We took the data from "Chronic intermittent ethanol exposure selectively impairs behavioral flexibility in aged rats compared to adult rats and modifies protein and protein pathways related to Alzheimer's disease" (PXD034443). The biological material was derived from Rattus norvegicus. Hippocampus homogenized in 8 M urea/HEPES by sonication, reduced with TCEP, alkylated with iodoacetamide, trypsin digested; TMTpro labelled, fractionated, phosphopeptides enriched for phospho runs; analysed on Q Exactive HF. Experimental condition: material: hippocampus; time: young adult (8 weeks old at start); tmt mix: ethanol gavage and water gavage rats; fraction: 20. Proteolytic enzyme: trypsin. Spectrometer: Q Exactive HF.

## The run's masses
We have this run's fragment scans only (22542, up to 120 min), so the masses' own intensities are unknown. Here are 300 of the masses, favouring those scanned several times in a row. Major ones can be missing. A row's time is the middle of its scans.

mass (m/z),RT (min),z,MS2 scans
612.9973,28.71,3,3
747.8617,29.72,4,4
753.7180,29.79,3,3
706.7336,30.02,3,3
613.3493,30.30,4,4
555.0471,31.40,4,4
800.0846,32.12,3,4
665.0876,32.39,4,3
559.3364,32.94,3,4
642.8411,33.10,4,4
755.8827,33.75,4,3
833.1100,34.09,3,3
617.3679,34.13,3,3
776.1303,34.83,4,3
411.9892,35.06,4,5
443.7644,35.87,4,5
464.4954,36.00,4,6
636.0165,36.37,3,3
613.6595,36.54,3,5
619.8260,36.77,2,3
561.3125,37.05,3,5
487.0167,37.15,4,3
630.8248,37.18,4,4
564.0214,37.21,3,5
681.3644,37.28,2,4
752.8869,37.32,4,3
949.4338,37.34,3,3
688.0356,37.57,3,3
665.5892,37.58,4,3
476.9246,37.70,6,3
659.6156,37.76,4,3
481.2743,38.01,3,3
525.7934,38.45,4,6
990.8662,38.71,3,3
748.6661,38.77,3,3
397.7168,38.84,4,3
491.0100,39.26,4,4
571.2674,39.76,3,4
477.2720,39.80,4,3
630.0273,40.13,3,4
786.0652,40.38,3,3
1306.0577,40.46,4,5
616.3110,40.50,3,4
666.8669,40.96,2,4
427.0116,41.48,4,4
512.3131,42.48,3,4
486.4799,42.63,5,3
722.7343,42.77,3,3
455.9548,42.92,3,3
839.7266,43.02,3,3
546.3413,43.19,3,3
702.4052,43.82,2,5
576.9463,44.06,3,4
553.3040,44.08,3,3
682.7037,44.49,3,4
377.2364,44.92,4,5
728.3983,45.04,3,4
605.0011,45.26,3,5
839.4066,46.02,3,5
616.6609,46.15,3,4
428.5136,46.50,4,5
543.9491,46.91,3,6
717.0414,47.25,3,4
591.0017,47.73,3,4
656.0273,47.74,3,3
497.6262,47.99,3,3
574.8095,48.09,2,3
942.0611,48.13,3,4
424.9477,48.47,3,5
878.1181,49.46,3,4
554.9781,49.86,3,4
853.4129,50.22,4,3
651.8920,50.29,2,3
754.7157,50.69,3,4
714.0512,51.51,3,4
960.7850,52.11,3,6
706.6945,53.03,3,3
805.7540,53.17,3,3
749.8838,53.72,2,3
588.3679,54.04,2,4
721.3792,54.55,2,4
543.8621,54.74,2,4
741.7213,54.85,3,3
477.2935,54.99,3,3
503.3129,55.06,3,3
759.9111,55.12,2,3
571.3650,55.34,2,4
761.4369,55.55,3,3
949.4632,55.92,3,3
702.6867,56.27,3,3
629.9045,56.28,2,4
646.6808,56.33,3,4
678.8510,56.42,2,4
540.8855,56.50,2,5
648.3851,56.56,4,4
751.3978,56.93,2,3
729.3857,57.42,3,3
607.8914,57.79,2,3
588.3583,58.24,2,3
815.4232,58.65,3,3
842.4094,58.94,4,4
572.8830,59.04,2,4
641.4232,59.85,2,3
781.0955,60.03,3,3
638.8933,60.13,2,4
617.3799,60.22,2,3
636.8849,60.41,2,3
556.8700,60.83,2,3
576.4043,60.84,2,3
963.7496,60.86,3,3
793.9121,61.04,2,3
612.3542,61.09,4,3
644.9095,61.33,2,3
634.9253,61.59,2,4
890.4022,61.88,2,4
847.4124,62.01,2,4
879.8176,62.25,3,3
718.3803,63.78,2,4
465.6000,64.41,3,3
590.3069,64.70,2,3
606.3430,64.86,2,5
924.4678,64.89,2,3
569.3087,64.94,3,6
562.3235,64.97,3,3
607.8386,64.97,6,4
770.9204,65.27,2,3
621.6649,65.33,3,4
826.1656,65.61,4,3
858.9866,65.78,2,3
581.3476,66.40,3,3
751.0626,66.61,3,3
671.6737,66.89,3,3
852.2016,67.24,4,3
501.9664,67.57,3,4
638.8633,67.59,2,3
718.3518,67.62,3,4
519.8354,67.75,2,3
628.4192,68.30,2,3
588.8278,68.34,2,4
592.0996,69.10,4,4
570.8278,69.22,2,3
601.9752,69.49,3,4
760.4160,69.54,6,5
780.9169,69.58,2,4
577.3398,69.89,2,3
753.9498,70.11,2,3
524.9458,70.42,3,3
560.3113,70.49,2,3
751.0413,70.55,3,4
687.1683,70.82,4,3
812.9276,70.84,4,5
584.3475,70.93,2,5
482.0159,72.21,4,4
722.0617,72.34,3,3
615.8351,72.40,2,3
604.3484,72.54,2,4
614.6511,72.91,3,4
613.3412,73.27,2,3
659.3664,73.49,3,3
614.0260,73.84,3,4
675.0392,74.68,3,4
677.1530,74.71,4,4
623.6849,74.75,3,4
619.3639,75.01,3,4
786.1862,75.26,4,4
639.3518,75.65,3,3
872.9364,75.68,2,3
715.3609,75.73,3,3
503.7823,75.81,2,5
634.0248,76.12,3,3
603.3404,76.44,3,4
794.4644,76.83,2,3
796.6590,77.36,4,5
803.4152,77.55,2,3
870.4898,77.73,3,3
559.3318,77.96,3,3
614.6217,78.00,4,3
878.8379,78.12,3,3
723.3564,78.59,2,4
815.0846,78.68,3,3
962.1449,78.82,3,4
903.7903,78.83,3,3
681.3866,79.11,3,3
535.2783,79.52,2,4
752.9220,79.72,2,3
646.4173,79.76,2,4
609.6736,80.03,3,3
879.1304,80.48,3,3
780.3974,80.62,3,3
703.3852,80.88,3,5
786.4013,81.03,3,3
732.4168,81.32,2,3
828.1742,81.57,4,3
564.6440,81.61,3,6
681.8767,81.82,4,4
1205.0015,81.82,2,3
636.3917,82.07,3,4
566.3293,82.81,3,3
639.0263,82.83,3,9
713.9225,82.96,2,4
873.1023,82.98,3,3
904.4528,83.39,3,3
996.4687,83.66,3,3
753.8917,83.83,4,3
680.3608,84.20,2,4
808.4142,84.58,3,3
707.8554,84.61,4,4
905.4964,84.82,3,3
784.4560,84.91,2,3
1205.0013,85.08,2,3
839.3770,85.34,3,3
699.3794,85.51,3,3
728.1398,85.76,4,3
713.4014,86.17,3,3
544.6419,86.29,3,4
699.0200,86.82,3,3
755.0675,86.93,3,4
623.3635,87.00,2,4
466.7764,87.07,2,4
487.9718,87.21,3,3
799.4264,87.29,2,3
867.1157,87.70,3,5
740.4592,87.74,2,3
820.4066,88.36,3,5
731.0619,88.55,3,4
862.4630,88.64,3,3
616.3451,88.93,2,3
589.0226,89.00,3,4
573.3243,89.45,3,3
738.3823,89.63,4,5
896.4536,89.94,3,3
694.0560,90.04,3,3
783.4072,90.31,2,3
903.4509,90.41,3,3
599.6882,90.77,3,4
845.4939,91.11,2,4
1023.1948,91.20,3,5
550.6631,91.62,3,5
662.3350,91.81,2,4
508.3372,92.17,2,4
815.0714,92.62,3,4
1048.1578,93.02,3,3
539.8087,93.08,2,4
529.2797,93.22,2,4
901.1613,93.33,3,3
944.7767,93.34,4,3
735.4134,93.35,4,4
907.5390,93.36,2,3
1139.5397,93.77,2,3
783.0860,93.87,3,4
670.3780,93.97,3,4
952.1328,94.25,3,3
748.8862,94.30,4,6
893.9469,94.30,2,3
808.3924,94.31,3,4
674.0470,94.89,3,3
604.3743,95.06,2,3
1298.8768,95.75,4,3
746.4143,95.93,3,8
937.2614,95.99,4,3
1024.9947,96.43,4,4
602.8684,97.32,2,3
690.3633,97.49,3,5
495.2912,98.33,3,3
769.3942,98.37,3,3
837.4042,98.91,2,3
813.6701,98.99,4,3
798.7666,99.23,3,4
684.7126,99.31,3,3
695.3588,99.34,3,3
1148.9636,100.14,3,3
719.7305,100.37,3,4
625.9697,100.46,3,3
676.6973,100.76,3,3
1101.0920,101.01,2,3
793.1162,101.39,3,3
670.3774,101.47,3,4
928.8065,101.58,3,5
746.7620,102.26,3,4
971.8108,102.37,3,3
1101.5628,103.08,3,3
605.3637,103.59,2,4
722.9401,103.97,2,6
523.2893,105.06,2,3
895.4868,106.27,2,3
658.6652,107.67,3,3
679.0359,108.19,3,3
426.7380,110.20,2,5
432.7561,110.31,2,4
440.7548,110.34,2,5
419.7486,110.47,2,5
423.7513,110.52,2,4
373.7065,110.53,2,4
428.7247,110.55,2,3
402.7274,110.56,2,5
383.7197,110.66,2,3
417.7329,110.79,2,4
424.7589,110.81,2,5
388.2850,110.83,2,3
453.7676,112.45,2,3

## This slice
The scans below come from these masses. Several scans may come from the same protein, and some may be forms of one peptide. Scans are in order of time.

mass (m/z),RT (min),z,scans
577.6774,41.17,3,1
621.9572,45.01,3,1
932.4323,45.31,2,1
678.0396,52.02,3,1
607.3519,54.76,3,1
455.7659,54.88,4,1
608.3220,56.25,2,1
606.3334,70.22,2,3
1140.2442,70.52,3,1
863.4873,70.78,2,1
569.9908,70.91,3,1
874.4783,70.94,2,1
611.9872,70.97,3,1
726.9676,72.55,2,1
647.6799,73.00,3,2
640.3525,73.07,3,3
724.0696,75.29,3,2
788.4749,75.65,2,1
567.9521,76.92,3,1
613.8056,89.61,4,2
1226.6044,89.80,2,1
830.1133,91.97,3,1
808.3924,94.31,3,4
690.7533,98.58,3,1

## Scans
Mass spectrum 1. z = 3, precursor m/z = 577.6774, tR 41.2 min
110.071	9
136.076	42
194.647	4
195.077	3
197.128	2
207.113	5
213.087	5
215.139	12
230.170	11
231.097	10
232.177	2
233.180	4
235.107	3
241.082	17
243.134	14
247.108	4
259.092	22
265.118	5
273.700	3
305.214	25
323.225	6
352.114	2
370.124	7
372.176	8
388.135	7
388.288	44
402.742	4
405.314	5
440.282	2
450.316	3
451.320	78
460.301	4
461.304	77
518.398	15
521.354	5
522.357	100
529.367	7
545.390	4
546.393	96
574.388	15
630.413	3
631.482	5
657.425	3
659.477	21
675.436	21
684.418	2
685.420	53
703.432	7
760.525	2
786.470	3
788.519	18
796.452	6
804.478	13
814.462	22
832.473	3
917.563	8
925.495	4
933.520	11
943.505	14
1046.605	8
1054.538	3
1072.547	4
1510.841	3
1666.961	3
Peptide call: IK(tmtpro)IEEEYAK(tmtpro) (99%)
Ions assigned:
  451.320 y1
  522.357 y2
  685.420 y3
  814.462 y4
  943.505 y5
  1072.547 y6
  546.393 b2
  273.700 b2++
  659.477 b3
  788.519 b4
  917.563 b5
  1046.605 b6
  796.452 y4-H2O
  925.495 y5-H2O
  1054.538 y6-H2O
  529.367 b2-NH3
  518.398 a2
  631.482 a3
  760.525 a4
  207.113 int(YA-CO)
  215.139 int(IE-CO)
  231.097 int(EE-CO)
  235.107 int(YA)
  241.082 int(EE-H2O)
  243.134 int(IE)
  259.092 int(EE)
  370.124 int(EEE-H2O)
  372.176 int(IEE)
  388.135 int(EEE)
  657.425 int(K(tmtpro)IE-H2O)
  675.436 int(K(tmtpro)IE)
  804.478 int(K(tmtpro)IEE)
  136.076 imm Y
  305.214 cleaved tag

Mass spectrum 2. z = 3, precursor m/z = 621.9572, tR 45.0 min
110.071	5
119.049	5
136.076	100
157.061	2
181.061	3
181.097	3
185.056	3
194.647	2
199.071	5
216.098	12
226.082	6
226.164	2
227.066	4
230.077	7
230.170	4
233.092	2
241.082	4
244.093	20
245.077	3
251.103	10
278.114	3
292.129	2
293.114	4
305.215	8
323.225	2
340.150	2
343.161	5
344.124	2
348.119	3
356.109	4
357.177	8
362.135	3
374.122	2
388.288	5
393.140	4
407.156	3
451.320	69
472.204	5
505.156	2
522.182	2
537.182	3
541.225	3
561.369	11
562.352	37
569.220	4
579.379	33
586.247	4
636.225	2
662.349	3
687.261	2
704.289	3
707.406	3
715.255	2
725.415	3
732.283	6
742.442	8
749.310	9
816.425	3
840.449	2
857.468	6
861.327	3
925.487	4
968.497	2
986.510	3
Peptide call: NEIDNYEEDYQK(tmtpro) (99%)
Ions assigned:
  451.320 y1
  226.164 y1++
  579.379 y2
  742.442 y3
  857.468 y4
  986.510 y5
  244.093 b2
  357.177 b3
  472.204 b4
  586.247 b5
  749.310 b6
  561.369 y2-H2O
  562.352 y2-NH3
  725.415 y3-NH3
  840.449 y4-NH3
  968.497 y5-H2O
  226.082 b2-H2O
  227.066 b2-NH3
  340.150 b3-NH3
  569.220 b5-NH3
  732.283 b6-NH3
  861.327 b7-NH3
  216.098 a2
  230.077 int(DN)
  245.077 int(ED)
  278.114 int(NY)
  292.129 int(YQ)
  293.114 int(YE)
  343.161 int(IDN)
  356.109 int(EED-H2O)
  374.122 int(EED)
  393.140 int(DNY)
  407.156 int(NYE)
  522.182 int(DNYE)
  537.182 int(YEED)
  136.076 imm Y
  305.215 cleaved tag

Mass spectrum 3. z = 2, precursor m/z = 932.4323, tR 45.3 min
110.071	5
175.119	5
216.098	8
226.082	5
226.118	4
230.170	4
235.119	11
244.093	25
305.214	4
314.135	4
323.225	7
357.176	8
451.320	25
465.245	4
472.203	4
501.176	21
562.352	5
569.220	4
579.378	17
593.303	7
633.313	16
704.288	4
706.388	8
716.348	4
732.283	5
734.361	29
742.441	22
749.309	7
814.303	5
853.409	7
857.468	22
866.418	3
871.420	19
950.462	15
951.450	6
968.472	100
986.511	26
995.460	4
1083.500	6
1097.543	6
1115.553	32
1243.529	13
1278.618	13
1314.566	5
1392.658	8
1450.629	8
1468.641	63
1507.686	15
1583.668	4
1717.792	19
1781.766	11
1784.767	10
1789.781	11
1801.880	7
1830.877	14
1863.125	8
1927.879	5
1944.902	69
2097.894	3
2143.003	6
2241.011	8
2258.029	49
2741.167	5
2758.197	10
The same neutral mass as scan 2, in a different charge state and at about the same time. Shared peaks include that scan's b3, b4, b6, y1, y2, y3, y4 and y5.
Peptide call: NEIDNYEEDYQK(tmtpro) (99%)
Ions assigned:
  451.320 y1
  579.378 y2
  742.441 y3
  857.468 y4
  986.511 y5
  1115.553 y6
  1278.618 y7
  1392.658 y8
  1507.686 y9
  244.093 b2
  357.176 b3
  472.203 b4
  749.309 b6
  562.352 y2-NH3
  1097.543 y6-H2O
  226.082 b2-H2O
  569.220 b5-NH3
  732.283 b6-NH3
  216.098 a2
  305.214 cleaved tag

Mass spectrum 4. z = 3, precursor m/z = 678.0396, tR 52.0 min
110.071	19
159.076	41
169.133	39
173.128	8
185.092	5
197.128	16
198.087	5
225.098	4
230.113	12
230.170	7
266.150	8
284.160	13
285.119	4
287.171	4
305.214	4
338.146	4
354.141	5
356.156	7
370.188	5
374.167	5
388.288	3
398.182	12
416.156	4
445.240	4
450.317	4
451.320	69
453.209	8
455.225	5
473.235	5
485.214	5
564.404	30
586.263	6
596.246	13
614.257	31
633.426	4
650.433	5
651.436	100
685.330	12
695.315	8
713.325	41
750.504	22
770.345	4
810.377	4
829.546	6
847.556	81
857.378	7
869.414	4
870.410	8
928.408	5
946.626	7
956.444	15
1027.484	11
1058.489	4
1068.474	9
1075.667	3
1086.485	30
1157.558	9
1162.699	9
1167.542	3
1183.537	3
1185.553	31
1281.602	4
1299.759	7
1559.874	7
Peptide call: SAASGVPYHSEVPVSLK(tmtpro) (99%)
Ions assigned:
  451.320 y1
  564.404 y2
  651.436 y3
  750.504 y4
  847.556 y5
  946.626 y6
  1075.667 y7
  1162.699 y8
  1299.759 y9
  1559.874 y11
  159.076 b2
  230.113 b3
  374.167 b5
  473.235 b6
  870.410 b9
  1086.485 b11
  1185.553 b12
  633.426 y3-H2O
  829.546 y5-H2O
  356.156 b5-H2O
  455.225 b6-H2O
  1068.474 b11-H2O
  1167.542 b12-H2O
  445.240 a6
  1058.489 a11
  1157.558 a12
  169.133 int(VP-CO)
  197.128 int(VP)
  225.098 int(HS)
  266.150 int(PVS-H2O)
  284.160 int(PVS)
  354.141 int(HSE)
  398.182 int(PYH)
  453.209 int(HSEV)
  485.214 int(PYHS)
  614.257 int(PYHSE)
  713.325 int(PYHSEV)
  110.071 imm H
  305.214 cleaved tag

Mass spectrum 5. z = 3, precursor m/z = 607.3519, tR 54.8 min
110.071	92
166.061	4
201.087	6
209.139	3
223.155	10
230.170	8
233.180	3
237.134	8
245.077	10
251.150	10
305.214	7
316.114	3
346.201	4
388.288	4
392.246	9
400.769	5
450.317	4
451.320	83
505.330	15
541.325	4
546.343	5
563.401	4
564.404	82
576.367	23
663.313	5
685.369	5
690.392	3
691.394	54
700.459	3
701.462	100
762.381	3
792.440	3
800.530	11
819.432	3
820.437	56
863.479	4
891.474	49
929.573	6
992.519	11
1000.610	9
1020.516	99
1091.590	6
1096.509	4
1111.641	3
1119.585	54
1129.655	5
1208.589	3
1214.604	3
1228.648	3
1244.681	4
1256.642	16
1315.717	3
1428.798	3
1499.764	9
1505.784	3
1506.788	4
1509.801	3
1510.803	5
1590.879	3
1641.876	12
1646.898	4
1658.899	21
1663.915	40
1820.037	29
Peptide call: (tmtpro)-SLADEAEVHLK(tmtpro) (99%)
Ions assigned:
  451.320 y1
  564.404 y2
  701.462 y3
  800.530 y4
  400.769 y4++
  929.573 y5
  1000.610 y6
  1129.655 y7
  1244.681 y8
  1315.717 y9
  1428.798 y10
  392.246 b1
  505.330 b2
  576.367 b3
  691.394 b4
  820.437 b5
  891.474 b6
  1020.516 b7
  1119.585 b8
  1256.642 b9
  685.369 b10++
  1111.641 y7-H2O
  792.440 a5
  863.479 a6
  992.519 a7
  1091.590 a8
  1228.648 a9
  1820.037 parent
  201.087 int(EA)
  209.139 int(VH-CO)
  223.155 int(HL-CO)
  237.134 int(VH)
  245.077 int(DE)
  251.150 int(HL)
  316.114 int(ADE)
  110.071 imm H
  305.214 cleaved tag

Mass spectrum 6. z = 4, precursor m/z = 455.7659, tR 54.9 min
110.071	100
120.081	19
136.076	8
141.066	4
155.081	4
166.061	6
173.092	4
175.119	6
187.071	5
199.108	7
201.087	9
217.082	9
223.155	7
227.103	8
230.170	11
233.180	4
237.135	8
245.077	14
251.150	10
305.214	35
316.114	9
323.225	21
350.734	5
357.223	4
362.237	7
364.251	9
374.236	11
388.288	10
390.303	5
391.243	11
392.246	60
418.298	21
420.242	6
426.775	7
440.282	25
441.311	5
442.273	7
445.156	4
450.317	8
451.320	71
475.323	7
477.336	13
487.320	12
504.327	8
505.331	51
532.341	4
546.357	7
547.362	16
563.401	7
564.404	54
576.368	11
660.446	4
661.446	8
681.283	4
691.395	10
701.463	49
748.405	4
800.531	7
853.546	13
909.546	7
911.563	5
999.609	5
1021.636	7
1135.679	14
The same neutral mass as scan 5, at another charge and at about the same time. Recurring here: that scan's b1, b2, b3, b4, y1, y2, y3 and y4.
Peptide call: (tmtpro)-SLADEAEVHLK(tmtpro) (99%)
Ions assigned:
  451.320 y1
  564.404 y2
  701.463 y3
  800.531 y4
  392.246 b1
  505.331 b2
  576.368 b3
  691.395 b4
  911.563 y5-H2O
  487.320 b2-H2O
  364.251 a1
  477.336 a2
  173.092 int(EA-CO)
  187.071 int(AD)
  201.087 int(EA)
  217.082 int(DE-CO)
  223.155 int(HL-CO)
  237.135 int(VH)
  245.077 int(DE)
  251.150 int(HL)
  316.114 int(ADE)
  445.156 int(DEAE)
  110.071 imm H
  305.214 cleaved tag

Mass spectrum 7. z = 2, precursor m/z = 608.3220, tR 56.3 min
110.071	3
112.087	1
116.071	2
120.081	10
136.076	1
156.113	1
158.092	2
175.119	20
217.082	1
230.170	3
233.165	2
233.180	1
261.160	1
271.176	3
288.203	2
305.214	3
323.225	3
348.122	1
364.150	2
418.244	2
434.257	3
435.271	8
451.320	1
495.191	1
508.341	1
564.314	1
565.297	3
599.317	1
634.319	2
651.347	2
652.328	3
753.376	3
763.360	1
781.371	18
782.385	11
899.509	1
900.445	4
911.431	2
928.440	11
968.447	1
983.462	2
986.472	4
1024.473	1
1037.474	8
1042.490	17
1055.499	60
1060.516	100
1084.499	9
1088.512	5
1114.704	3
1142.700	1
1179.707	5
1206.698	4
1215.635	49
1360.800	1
Peptide call: (tmtpro)-EMSEFIR (99%)
Ions assigned:
  175.119 y1
  288.203 y2
  435.271 y3
  564.314 y4
  651.347 y5
  782.385 y6
  434.257 b1
  565.297 b2
  652.328 b3
  781.371 b4
  928.440 b5
  158.092 y1-NH3
  271.176 y2-NH3
  418.244 y3-NH3
  634.319 b3-H2O
  763.360 b4-H2O
  753.376 a4
  900.445 a5
  599.317 parent-H2O++
  1215.635 parent
  348.122 int(MSE)
  364.150 int(SEF)
  495.191 int(MSEF)
  112.087 imm R-NH3
  120.081 imm F
  305.214 cleaved tag

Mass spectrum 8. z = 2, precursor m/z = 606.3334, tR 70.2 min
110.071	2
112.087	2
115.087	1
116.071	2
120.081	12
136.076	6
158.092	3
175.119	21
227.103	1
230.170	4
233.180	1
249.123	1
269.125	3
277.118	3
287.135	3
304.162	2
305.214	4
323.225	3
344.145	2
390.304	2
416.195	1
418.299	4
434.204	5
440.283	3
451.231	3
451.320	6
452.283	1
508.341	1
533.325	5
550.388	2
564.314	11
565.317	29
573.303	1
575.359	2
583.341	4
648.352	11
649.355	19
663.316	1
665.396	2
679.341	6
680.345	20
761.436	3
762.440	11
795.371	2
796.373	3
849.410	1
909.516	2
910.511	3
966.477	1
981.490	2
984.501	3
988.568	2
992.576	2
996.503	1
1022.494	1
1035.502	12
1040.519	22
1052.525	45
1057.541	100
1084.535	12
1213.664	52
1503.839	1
Peptide call: (tmtpro)-IDDIFER (55%) or (tmtpro)-IDDLFER (45%)
I/L variants: identical fragment masses.
Ions assigned (top candidate):
  175.119 y1
  304.162 y2
  451.231 y3
  564.314 y4
  679.341 y5
  418.299 b1
  533.325 b2
  648.352 b3
  761.436 b4
  158.092 y1-NH3
  287.135 y2-NH3
  434.204 y3-NH3
  390.304 a1
  112.087 imm R-NH3
  120.081 imm F
  305.214 cleaved tag

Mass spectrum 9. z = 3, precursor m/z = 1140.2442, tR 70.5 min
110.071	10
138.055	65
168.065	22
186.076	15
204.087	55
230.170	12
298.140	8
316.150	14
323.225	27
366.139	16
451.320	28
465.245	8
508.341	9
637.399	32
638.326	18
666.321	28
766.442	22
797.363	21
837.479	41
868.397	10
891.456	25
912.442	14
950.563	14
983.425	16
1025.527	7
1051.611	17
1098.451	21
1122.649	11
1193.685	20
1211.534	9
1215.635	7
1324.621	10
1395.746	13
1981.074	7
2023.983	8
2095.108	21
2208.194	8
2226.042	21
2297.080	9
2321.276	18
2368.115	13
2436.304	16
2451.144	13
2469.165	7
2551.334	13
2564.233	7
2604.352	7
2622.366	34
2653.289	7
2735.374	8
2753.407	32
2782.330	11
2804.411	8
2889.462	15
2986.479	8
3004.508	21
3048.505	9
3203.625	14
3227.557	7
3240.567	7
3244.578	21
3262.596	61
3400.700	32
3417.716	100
Peptide call: (tmtpro)-VDTVNHMADDLINSGHSDAATIAEWK(tmtpro) (90%)
Ions assigned:
  451.320 y1
  637.399 y2
  766.442 y3
  837.479 y4
  950.563 y5
  1051.611 y6
  1122.649 y7
  1193.685 y8
  1395.746 y10
  2023.983 b16
  2226.042 b18
  2297.080 b19
  2368.115 b20
  2469.165 b21
  2653.289 b23
  2782.330 b24
  2451.144 b21-H2O
  2564.233 b22-H2O
  298.140 int(DTV-H2O)
  316.150 int(DTV)
  110.071 imm H

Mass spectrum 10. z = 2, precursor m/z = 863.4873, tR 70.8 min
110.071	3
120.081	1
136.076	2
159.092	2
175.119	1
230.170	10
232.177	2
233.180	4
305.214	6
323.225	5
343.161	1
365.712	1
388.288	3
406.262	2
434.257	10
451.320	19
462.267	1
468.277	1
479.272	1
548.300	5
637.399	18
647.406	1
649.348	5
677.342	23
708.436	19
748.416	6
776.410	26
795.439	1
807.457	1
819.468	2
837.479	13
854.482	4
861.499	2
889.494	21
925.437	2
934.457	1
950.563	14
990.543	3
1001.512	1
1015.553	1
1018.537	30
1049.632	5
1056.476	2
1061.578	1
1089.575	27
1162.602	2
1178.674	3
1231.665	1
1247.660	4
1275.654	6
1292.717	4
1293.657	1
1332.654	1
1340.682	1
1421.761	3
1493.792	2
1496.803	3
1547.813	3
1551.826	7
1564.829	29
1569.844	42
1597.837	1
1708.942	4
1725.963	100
Peptide call: (tmtpro)-ENEVLEAWK(tmtpro) (99%)
Ions assigned:
  451.320 y1
  637.399 y2
  708.436 y3
  837.479 y4
  950.563 y5
  1049.632 y6
  1178.674 y7
  1292.717 y8
  434.257 b1
  548.300 b2
  677.342 b3
  776.410 b4
  889.494 b5
  1018.537 b6
  1089.575 b7
  1275.654 b8
  819.468 y4-H2O
  1001.512 b6-NH3
  406.262 a1
  649.348 a3
  748.416 a4
  861.499 a5
  990.543 a6
  1061.578 a7
  1247.660 a8
  854.482 parent-H2O++
  1725.963 parent
  343.161 int(NEV)
  159.092 imm W
  305.214 cleaved tag

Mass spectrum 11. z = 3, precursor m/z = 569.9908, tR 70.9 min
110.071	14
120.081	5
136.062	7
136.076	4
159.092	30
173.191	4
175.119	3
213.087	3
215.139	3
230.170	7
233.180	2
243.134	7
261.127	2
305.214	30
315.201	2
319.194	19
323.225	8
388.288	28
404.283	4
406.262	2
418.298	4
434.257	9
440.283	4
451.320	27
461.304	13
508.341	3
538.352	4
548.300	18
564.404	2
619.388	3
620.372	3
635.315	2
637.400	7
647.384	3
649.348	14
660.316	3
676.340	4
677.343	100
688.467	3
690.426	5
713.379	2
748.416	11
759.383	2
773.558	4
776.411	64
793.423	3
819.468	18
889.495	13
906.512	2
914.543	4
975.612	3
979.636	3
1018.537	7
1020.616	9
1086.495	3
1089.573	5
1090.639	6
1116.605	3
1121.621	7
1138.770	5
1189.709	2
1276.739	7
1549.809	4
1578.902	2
Peptide call: none found

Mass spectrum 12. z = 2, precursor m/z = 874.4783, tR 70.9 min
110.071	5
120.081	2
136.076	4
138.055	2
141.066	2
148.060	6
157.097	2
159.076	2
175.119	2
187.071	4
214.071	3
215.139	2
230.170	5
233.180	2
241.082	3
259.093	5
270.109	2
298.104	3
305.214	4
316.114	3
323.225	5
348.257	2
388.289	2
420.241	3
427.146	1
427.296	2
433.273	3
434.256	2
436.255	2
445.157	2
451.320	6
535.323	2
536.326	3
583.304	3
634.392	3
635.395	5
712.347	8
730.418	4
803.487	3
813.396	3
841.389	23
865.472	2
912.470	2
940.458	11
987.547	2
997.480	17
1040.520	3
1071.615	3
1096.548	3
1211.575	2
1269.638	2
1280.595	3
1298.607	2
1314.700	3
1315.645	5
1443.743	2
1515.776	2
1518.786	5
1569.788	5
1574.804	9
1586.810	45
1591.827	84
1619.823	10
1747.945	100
Peptide call: (tmtpro)-ENEVLEAWK(tmtpro) and a sodium ion in place of a proton (+21.982 Da), position not fixed by the fragments (20%) or (tmtpro)-EDYERSRGK(tmtpro) (5%) or other (75%)
Different peptides fit this precursor.
Ions assigned (top candidate):
  451.320 y1
  1071.615 y6
  1314.700 y8
  434.256 b1
  1040.520 b6
  865.472 parent-H2O++
  1747.945 parent
  305.214 cleaved tag

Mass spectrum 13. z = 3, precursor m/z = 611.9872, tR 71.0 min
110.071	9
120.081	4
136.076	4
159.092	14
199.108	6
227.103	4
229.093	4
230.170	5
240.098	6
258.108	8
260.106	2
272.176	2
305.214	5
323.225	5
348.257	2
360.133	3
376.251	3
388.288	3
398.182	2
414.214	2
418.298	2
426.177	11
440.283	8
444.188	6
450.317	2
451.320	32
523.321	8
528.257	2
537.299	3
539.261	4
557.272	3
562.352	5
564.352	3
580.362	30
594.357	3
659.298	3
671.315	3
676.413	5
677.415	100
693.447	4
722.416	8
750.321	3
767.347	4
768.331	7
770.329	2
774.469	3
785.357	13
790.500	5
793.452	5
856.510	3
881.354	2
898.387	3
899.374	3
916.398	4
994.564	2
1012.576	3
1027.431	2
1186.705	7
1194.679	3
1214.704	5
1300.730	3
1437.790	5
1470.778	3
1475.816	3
Peptide call: EQWLNNMQIPEK(tmtpro) (99%)
Ions assigned:
  451.320 y1
  580.362 y2
  677.415 y3
  790.500 y4
  258.108 b2
  444.188 b3
  557.272 b4
  671.315 b5
  785.357 b6
  916.398 b7
  562.352 y2-H2O
  240.098 b2-H2O
  426.177 b3-H2O
  539.261 b4-H2O
  767.347 b6-H2O
  768.331 b6-NH3
  898.387 b7-H2O
  899.374 b7-NH3
  1027.431 b8-NH3
  199.108 int(PE-CO)
  227.103 int(PE)
  229.093 int(NN)
  260.106 int(MQ)
  360.133 int(NNM)
  414.214 int(WLN)
  528.257 int(WLNN)
  159.092 imm W
  305.214 cleaved tag

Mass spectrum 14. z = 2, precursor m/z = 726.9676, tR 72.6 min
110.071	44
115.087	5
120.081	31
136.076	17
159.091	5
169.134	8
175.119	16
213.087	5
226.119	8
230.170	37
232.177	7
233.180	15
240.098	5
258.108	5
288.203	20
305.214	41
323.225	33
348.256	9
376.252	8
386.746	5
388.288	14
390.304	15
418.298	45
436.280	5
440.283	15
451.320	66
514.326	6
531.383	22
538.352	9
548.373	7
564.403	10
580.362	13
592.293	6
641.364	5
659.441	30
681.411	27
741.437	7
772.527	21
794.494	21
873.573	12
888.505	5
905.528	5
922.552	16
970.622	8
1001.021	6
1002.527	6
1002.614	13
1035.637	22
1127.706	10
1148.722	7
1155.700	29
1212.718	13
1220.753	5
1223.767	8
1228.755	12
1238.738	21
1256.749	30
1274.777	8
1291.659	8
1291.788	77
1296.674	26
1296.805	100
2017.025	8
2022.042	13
Peptide call: (tmtpro)-LLQLTEK(tmtpro) (99%)
Ions assigned:
  451.320 y1
  580.362 y2
  681.411 y3
  794.494 y4
  922.552 y5
  1035.637 y6
  418.298 b1
  531.383 b2
  659.441 b3
  772.527 b4
  873.573 b5
  1002.614 b6
  905.528 y5-NH3
  390.304 a1
  305.214 cleaved tag

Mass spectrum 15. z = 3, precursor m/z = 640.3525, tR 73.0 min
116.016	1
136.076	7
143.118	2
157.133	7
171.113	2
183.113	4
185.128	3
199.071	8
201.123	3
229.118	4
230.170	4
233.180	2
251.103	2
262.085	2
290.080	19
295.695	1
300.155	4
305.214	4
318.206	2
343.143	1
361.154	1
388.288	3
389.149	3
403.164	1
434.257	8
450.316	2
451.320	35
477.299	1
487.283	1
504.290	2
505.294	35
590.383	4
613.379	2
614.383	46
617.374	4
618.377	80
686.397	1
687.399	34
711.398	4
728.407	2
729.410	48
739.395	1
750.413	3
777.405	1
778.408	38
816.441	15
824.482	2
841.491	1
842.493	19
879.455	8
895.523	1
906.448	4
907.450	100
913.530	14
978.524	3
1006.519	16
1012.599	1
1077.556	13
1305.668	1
Peptide call: (tmtpro)-EAIC(cam)EVALDYK(tmtpro) (99%)
Ions assigned:
  451.320 y1
  614.383 y2
  729.410 y3
  842.493 y4
  913.530 y5
  1012.599 y6
  434.257 b1
  505.294 b2
  618.377 b3
  778.408 b4
  907.450 b5
  1006.519 b6
  1077.556 b7
  1305.668 b9
  711.398 y3-H2O
  824.482 y4-H2O
  895.523 y5-H2O
  487.283 b2-H2O
  477.299 a2
  590.383 a3
  750.413 a4
  879.455 a5
  978.524 a6
  143.118 int(VA-CO)
  157.133 int(AI-CO)
  171.113 int(VA)
  185.128 int(AI)
  201.123 int(EV-CO)
  229.118 int(EV)
  262.085 int(C(cam)E-CO)
  290.080 int(C(cam)E)
  300.155 int(EVA)
  389.149 int(C(cam)EV)
  403.164 int(IC(cam)E)
  136.076 imm Y
  305.214 cleaved tag

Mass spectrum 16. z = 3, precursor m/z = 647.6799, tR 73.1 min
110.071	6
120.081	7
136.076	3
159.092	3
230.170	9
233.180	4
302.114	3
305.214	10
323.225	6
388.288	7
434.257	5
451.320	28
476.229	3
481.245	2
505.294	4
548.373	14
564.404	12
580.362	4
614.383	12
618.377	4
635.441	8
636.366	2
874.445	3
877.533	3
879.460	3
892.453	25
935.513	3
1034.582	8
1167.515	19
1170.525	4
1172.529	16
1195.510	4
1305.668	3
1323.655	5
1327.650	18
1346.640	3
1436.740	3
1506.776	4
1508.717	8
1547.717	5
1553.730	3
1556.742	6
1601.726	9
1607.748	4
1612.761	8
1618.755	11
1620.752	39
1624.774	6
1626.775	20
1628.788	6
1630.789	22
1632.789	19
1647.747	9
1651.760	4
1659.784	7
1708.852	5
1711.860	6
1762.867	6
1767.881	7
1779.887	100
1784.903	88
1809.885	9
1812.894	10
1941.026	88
Peptide call: (tmtpro)-EAIC(cam)EVALDYK(tmtpro) plus a sodium ion in place of a proton (+21.982 Da), site not determined (40%) or other (60%)
Ions assigned:
  451.320 y1
  614.383 y2
  935.513 y5
  1034.582 y6
  1323.655 y8
  1436.740 y9
  434.257 b1
  505.294 b2
  618.377 b3
  1327.650 b9
  1941.026 parent
  136.076 imm Y
  305.214 cleaved tag

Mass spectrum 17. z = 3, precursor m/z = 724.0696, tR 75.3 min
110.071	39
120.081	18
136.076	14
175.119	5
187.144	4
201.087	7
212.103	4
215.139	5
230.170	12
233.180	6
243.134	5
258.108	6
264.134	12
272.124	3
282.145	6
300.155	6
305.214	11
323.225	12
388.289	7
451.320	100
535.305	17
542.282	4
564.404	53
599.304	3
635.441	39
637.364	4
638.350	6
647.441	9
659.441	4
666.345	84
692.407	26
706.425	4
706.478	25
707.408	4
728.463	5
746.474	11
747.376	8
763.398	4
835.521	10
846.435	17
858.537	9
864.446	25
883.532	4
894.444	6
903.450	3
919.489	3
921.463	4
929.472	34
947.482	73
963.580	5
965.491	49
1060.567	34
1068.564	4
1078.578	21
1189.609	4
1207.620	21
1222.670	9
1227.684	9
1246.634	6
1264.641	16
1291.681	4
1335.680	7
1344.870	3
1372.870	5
Peptide call: (tmtpro)-TEMPTTLEGAEAAIK(tmtpro) (99%)
Ions assigned:
  451.320 y1
  564.404 y2
  635.441 y3
  706.478 y4
  835.521 y5
  963.580 y7
  535.305 b2
  666.345 b3
  763.398 b4
  864.446 b5
  965.491 b6
  1078.578 b7
  1207.620 b8
  1264.641 b9
  1335.680 b10
  846.435 b5-H2O
  947.482 b6-H2O
  1060.567 b7-H2O
  1189.609 b8-H2O
  1246.634 b9-H2O
  638.350 a3
  187.144 int(TL-CO)
  201.087 int(AE)
  215.139 int(TL)
  243.134 int(LE)
  258.108 int(EGA)
  272.124 int(AEA)
  282.145 int(PTT-H2O)
  300.155 int(PTT)
  542.282 int(PTTLE)
  599.304 int(PTTLEG)
  305.214 cleaved tag

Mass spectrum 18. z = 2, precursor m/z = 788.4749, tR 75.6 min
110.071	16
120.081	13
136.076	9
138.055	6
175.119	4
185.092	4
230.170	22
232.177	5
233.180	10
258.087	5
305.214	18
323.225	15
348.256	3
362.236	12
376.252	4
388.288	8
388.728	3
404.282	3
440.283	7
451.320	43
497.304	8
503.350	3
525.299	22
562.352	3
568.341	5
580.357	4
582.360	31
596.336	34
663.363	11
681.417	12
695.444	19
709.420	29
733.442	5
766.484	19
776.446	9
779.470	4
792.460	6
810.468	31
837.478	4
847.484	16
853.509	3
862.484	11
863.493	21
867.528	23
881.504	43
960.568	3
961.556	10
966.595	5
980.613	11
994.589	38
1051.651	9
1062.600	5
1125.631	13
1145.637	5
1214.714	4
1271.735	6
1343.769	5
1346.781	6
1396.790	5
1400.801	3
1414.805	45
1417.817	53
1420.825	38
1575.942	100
Peptide call: (tmtpro)-GYALTAIMK(tmtpro) (90%) or (tmtpro)-GYAITALMK(tmtpro) (5%)
I/L variants: identical fragment masses.
Ions assigned (top candidate):
  451.320 y1
  582.360 y2
  695.444 y3
  766.484 y4
  867.528 y5
  980.613 y6
  1051.651 y7
  1214.714 y8
  362.236 b1
  525.299 b2
  596.336 b3
  709.420 b4
  810.468 b5
  881.504 b6
  994.589 b7
  1125.631 b8
  792.460 b5-H2O
  863.493 b6-H2O
  497.304 a2
  568.341 a3
  853.509 a6
  966.595 a7
  779.470 parent-H2O++
  1575.942 parent
  136.076 imm Y
  305.214 cleaved tag

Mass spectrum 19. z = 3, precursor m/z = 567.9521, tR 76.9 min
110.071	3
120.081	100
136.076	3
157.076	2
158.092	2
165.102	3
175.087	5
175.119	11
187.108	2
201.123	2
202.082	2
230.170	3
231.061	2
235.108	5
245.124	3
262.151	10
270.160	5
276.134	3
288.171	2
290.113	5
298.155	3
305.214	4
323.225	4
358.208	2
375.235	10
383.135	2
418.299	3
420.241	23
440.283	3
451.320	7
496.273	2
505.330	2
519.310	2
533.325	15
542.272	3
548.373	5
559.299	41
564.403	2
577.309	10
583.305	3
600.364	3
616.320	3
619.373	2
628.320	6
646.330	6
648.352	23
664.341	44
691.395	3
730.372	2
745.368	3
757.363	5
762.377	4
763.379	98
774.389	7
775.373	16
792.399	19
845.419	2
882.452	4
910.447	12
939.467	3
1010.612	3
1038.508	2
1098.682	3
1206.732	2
Peptide call: (tmtpro)-DLDDFQSW(ox)LSR (90%)
Ions assigned:
  175.119 y1
  262.151 y2
  375.235 y3
  577.309 y4
  664.341 y5
  792.399 y6
  939.467 y7
  420.241 b1
  533.325 b2
  648.352 b3
  763.379 b4
  910.447 b5
  1038.508 b6
  158.092 y1-NH3
  245.124 y2-NH3
  358.208 y3-NH3
  559.299 y4-H2O
  646.330 y5-H2O
  774.389 y6-H2O
  775.373 y6-NH3
  745.368 b4-H2O
  505.330 a2
  882.452 a5
  201.123 int(LS)
  231.061 int(DD)
  276.134 int(FQ)
  290.113 int(SW(ox))
  120.081 imm F
  305.214 cleaved tag

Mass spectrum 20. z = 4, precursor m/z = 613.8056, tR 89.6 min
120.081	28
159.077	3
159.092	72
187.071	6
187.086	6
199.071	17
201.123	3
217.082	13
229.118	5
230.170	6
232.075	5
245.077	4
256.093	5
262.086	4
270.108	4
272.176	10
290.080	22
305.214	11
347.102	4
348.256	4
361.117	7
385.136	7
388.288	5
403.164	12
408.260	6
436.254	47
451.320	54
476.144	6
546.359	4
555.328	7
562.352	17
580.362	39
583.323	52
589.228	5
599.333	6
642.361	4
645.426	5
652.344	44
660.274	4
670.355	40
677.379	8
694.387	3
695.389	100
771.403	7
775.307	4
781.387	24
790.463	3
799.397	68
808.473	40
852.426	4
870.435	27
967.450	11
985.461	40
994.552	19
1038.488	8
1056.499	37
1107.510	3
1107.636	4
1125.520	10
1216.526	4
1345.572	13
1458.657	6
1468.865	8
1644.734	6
Peptide call: (tmtpro)-MFSEADAC(cam)ELWIDEK(tmtpro) (99%)
Ions assigned:
  451.320 y1
  580.362 y2
  695.389 y3
  808.473 y4
  994.552 y5
  1107.636 y6
  436.254 b1
  583.323 b2
  670.355 b3
  799.397 b4
  870.435 b5
  985.461 b6
  1056.499 b7
  1216.526 b8
  1345.572 b9
  1458.657 b10
  1644.734 b11
  562.352 y2-H2O
  677.379 y3-H2O
  790.463 y4-H2O
  652.344 b3-H2O
  781.387 b4-H2O
  852.426 b5-H2O
  967.450 b6-H2O
  1038.488 b7-H2O
  408.260 a1
  555.328 a2
  642.361 a3
  771.403 a4
  159.077 int(AD-CO)
  187.071 int(AD)
  199.071 int(SE-H2O)
  201.123 int(ID-CO)
  217.082 int(SE)
  229.118 int(ID)
  232.075 int(AC(cam))
  245.077 int(DE)
  262.086 int(C(cam)E-CO)
  290.080 int(C(cam)E)
  347.102 int(DAC(cam))
  361.117 int(AC(cam)E)
  403.164 int(C(cam)EL)
  476.144 int(DAC(cam)E)
  120.081 imm F
  159.092 imm W
  305.214 cleaved tag

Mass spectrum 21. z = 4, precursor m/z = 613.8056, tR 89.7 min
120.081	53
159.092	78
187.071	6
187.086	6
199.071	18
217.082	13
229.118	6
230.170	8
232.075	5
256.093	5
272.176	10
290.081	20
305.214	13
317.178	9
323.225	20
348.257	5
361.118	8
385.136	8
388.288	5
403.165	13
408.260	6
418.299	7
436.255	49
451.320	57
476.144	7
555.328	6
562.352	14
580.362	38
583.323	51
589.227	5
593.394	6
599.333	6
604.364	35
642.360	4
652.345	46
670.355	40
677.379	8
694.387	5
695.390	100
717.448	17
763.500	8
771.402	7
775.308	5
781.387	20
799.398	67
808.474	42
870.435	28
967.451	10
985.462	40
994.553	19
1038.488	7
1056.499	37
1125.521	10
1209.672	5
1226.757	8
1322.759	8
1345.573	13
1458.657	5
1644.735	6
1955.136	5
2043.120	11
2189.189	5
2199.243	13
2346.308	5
Same precursor as scan 20 and at about the same time. Recurring here: that scan's b9, b10, b11, y1, y2, y3, y4 and y5.
Peptide call: (tmtpro)-MFSEADAC(cam)ELWIDEK(tmtpro) (99%)
Ions assigned:
  451.320 y1
  580.362 y2
  695.390 y3
  808.474 y4
  994.553 y5
  436.255 b1
  583.323 b2
  670.355 b3
  799.398 b4
  870.435 b5
  985.462 b6
  1056.499 b7
  1345.573 b9
  1458.657 b10
  1644.735 b11
  562.352 y2-H2O
  677.379 y3-H2O
  652.345 b3-H2O
  781.387 b4-H2O
  967.451 b6-H2O
  1038.488 b7-H2O
  408.260 a1
  555.328 a2
  642.360 a3
  771.402 a4
  187.071 int(AD)
  199.071 int(SE-H2O)
  217.082 int(SE)
  229.118 int(ID)
  232.075 int(AC(cam))
  290.081 int(C(cam)E)
  361.118 int(AC(cam)E)
  403.165 int(C(cam)EL)
  476.144 int(DAC(cam)E)
  120.081 imm F
  159.092 imm W
  305.214 cleaved tag

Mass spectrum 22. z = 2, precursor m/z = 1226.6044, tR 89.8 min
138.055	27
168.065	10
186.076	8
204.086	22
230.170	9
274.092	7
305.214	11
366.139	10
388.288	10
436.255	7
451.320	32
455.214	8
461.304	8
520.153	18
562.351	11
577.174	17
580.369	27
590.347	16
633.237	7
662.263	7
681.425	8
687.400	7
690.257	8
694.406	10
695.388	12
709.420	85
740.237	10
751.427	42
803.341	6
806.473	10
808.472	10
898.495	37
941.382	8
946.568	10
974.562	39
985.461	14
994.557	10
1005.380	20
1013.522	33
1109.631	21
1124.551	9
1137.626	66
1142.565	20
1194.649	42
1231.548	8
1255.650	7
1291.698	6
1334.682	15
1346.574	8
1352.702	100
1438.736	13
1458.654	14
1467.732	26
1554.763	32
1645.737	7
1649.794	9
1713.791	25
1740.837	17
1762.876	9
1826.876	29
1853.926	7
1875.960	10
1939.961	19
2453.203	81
The same neutral mass as scan 20, in a different charge state and at about the same time. Recurring here: that scan's b1, b6, b10, y1, y3, y4 and y5.
Peptide call: (tmtpro)-MFSEADAC(cam)ELWIDEK(tmtpro) (90%)
Ions assigned:
  451.320 y1
  695.388 y3
  808.472 y4
  994.557 y5
  436.255 b1
  985.461 b6
  1458.654 b10
  562.351 y2-H2O
  305.214 cleaved tag

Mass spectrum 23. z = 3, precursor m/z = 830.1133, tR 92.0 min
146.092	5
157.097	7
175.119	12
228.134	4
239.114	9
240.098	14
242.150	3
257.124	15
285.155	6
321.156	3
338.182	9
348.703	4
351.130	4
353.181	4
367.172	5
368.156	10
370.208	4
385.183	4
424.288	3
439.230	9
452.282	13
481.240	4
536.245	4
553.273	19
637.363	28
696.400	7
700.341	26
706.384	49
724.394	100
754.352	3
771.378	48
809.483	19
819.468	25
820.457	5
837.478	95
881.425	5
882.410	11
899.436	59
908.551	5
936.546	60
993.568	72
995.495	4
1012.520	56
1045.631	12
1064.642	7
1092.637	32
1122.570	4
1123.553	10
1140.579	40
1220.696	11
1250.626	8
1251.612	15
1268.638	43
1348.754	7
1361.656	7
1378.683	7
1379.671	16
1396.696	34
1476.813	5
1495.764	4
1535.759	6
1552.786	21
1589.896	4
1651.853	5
Peptide call: (tmtpro)-FANSLVGVQQQLQAFNTYR (99%)
Ions assigned:
  175.119 y1
  338.182 y2
  439.230 y3
  553.273 y4
  700.341 y5
  771.378 y6
  899.436 y7
  1012.520 y8
  1140.579 y9
  1268.638 y10
  1396.696 y11
  1495.764 y12
  1552.786 y13
  1651.853 y14
  452.282 b1
  637.363 b3
  724.394 b4
  837.478 b5
  936.546 b6
  993.568 b7
  1092.637 b8
  1220.696 b9
  1348.754 b10
  1476.813 b11
  1589.896 b12
  321.156 y2-NH3
  536.245 y4-NH3
  754.352 y6-NH3
  881.425 y7-H2O
  882.410 y7-NH3
  995.495 y8-NH3
  1122.570 y9-H2O
  1123.553 y9-NH3
  1250.626 y10-H2O
  1251.612 y10-NH3
  1378.683 y11-H2O
  1379.671 y11-NH3
  1535.759 y13-NH3
  706.384 b4-H2O
  819.468 b5-H2O
  820.457 b5-NH3
  424.288 a1
  696.400 a4
  809.483 a5
  908.551 a6
  1064.642 a8
  157.097 int(VG)
  228.134 int(VQ)
  242.150 int(QL)
  257.124 int(QQ)
  285.155 int(GVQ)
  370.208 int(QQL)
  385.183 int(QQQ)

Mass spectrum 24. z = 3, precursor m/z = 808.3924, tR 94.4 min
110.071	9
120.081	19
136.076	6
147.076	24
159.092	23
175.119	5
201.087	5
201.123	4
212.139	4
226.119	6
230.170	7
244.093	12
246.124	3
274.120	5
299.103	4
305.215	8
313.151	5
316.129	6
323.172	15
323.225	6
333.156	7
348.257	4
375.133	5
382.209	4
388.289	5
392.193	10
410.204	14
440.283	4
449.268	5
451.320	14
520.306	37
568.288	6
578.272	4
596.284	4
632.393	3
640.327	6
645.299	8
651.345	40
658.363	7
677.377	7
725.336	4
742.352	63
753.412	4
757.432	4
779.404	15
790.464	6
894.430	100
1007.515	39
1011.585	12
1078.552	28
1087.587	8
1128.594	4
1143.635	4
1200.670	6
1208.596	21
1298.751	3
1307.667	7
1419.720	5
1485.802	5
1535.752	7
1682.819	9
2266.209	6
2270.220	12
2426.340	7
Peptide call: (tmtpro)-GSAMQDLAEVNNFPPQSWQ (99%)
Ions assigned:
  147.076 y1
  333.156 y2
  645.299 y5
  742.352 y6
  449.268 b2
  520.306 b3
  651.345 b4
  779.404 b5
  894.430 b6
  1007.515 b7
  1078.552 b8
  316.129 y2-NH3
  201.087 int(AE)
  226.119 int(PQ)
  244.093 int(QD)
  246.124 int(SW-CO)
  274.120 int(SW)
  313.151 int(PQS)
  323.172 int(PPQ)
  375.133 int(MQD)
  410.204 int(PPQS)
  596.284 int(PPQSW)
  120.081 imm F
  159.092 imm W
  305.215 cleaved tag

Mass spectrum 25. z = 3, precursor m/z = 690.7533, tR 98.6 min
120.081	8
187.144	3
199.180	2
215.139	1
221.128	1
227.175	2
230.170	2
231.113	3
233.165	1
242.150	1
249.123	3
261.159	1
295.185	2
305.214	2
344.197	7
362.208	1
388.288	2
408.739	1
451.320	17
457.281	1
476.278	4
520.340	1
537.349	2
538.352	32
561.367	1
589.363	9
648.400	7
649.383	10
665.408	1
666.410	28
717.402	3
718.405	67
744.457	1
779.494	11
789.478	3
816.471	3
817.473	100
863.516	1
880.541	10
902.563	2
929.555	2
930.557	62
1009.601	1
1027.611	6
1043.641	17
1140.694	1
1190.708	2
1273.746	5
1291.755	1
Peptide call: (tmtpro)-GNLEVLLFTIQSK(tmtpro) (99%)
Ions assigned:
  451.320 y1
  538.352 y2
  666.410 y3
  779.494 y4
  880.541 y5
  1027.611 y6
  1140.694 y7
  476.278 b2
  589.363 b3
  718.405 b4
  817.473 b5
  930.557 b6
  1043.641 b7
  1190.708 b8
  1291.755 b9
  520.340 y2-H2O
  648.400 y3-H2O
  649.383 y3-NH3
  863.516 y5-NH3
  1009.601 y6-H2O
  789.478 y11-NH3++
  1273.746 b9-H2O
  561.367 a3
  902.563 a6
  187.144 int(TI-CO)
  199.180 int(LL-CO)
  215.139 int(TI)
  221.128 int(FT-CO)
  227.175 int(LL)
  231.113 int(FT-H2O)
  233.165 int(LF-CO)
  242.150 int(IQ)
  249.123 int(FT)
  261.159 int(LF)
  344.197 int(LFT-H2O)
  362.208 int(LFT)
  120.081 imm F
  305.214 cleaved tag

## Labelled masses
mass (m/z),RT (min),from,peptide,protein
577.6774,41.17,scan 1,IK(tmtpro)IEEEYAK(tmtpro),Gas7
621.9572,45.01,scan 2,NEIDNYEEDYQK(tmtpro),Sptbn1
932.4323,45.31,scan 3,NEIDNYEEDYQK(tmtpro),Sptbn1
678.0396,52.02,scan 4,SAASGVPYHSEVPVSLK(tmtpro),Sptbn1
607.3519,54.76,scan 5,(tmtpro)-SLADEAEVHLK(tmtpro),Gas7
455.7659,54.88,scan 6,(tmtpro)-SLADEAEVHLK(tmtpro),Gas7
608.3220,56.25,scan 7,(tmtpro)-EMSEFIR,Gas7 (or a close relative)
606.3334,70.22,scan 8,(tmtpro)-IDDIFER (I or L uncertain),Sptbn1
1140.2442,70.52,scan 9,(tmtpro)-VDTVNHMADDLINSGHSDAATIAEWK(tmtpro),Sptbn1
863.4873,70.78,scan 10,(tmtpro)-ENEVLEAWK(tmtpro),Sptbn1
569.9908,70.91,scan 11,unknown,-
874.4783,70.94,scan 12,(tmtpro)-ENEVLEAWK(tmtpro) with a sodium ion in place of a proton (+21.982 Da); the site is not settled (only a guess),"Sptbn1, if the peptide is right"
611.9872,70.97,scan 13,EQWLNNMQIPEK(tmtpro),Sptbn1
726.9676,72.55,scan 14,(tmtpro)-LLQLTEK(tmtpro),Sptbn1
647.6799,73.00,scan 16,"(tmtpro)-EAIC(cam)EVALDYK(tmtpro), carrying a sodium ion in place of a proton (+21.982 Da) at an undetermined site (only a guess)","Sptbn1, if the peptide is right"
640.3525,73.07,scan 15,(tmtpro)-EAIC(cam)EVALDYK(tmtpro),Sptbn1
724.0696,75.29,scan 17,(tmtpro)-TEMPTTLEGAEAAIK(tmtpro),Sptbn1
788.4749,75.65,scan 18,(tmtpro)-GYALTAIMK(tmtpro),Ap1g1
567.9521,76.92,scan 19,(tmtpro)-DLDDFQSW(ox)LSR,Sptbn1
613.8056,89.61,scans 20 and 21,(tmtpro)-MFSEADAC(cam)ELWIDEK(tmtpro),Sptbn1
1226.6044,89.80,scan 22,(tmtpro)-MFSEADAC(cam)ELWIDEK(tmtpro),Sptbn1
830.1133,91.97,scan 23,(tmtpro)-FANSLVGVQQQLQAFNTYR,Sptbn1
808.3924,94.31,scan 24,(tmtpro)-GSAMQDLAEVNNFPPQSWQ,Ap1g1
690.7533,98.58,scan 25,(tmtpro)-GNLEVLLFTIQSK(tmtpro),Sptbn1

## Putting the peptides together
- Scans 1, 5, 6 and 7: 3 peptides of Growth arrest-specific protein 7 (Gas7, O55148). These scans cover residues 181-187, 190-198 and 226-236 of its 422 residues. 1 of the peptides could also come from a close relative.
- Scans 2, 3, 4, 8, 9, 10, 13, 14, 15, 17, 19, 20, 21, 22, 23 and 25: 13 peptides of Spectrin beta chain (Sptbn1, A6JQC5). These scans cover residues 330-348, 360-372, 854-880, 1070-1080, 1109-1120, 1195-1209, 1541-1547, 1755-1780, 1886-1894, 1992-1998 and 2241-2268 of its 2363 residues. Scans 12 and 16 may belong here too.
- Scans 18 and 24: 2 peptides of AP-1 complex subunit gamma (Ap1g1, A0A8I5Y697). These scans cover residues 552-560 and 832-850 of its 850 residues.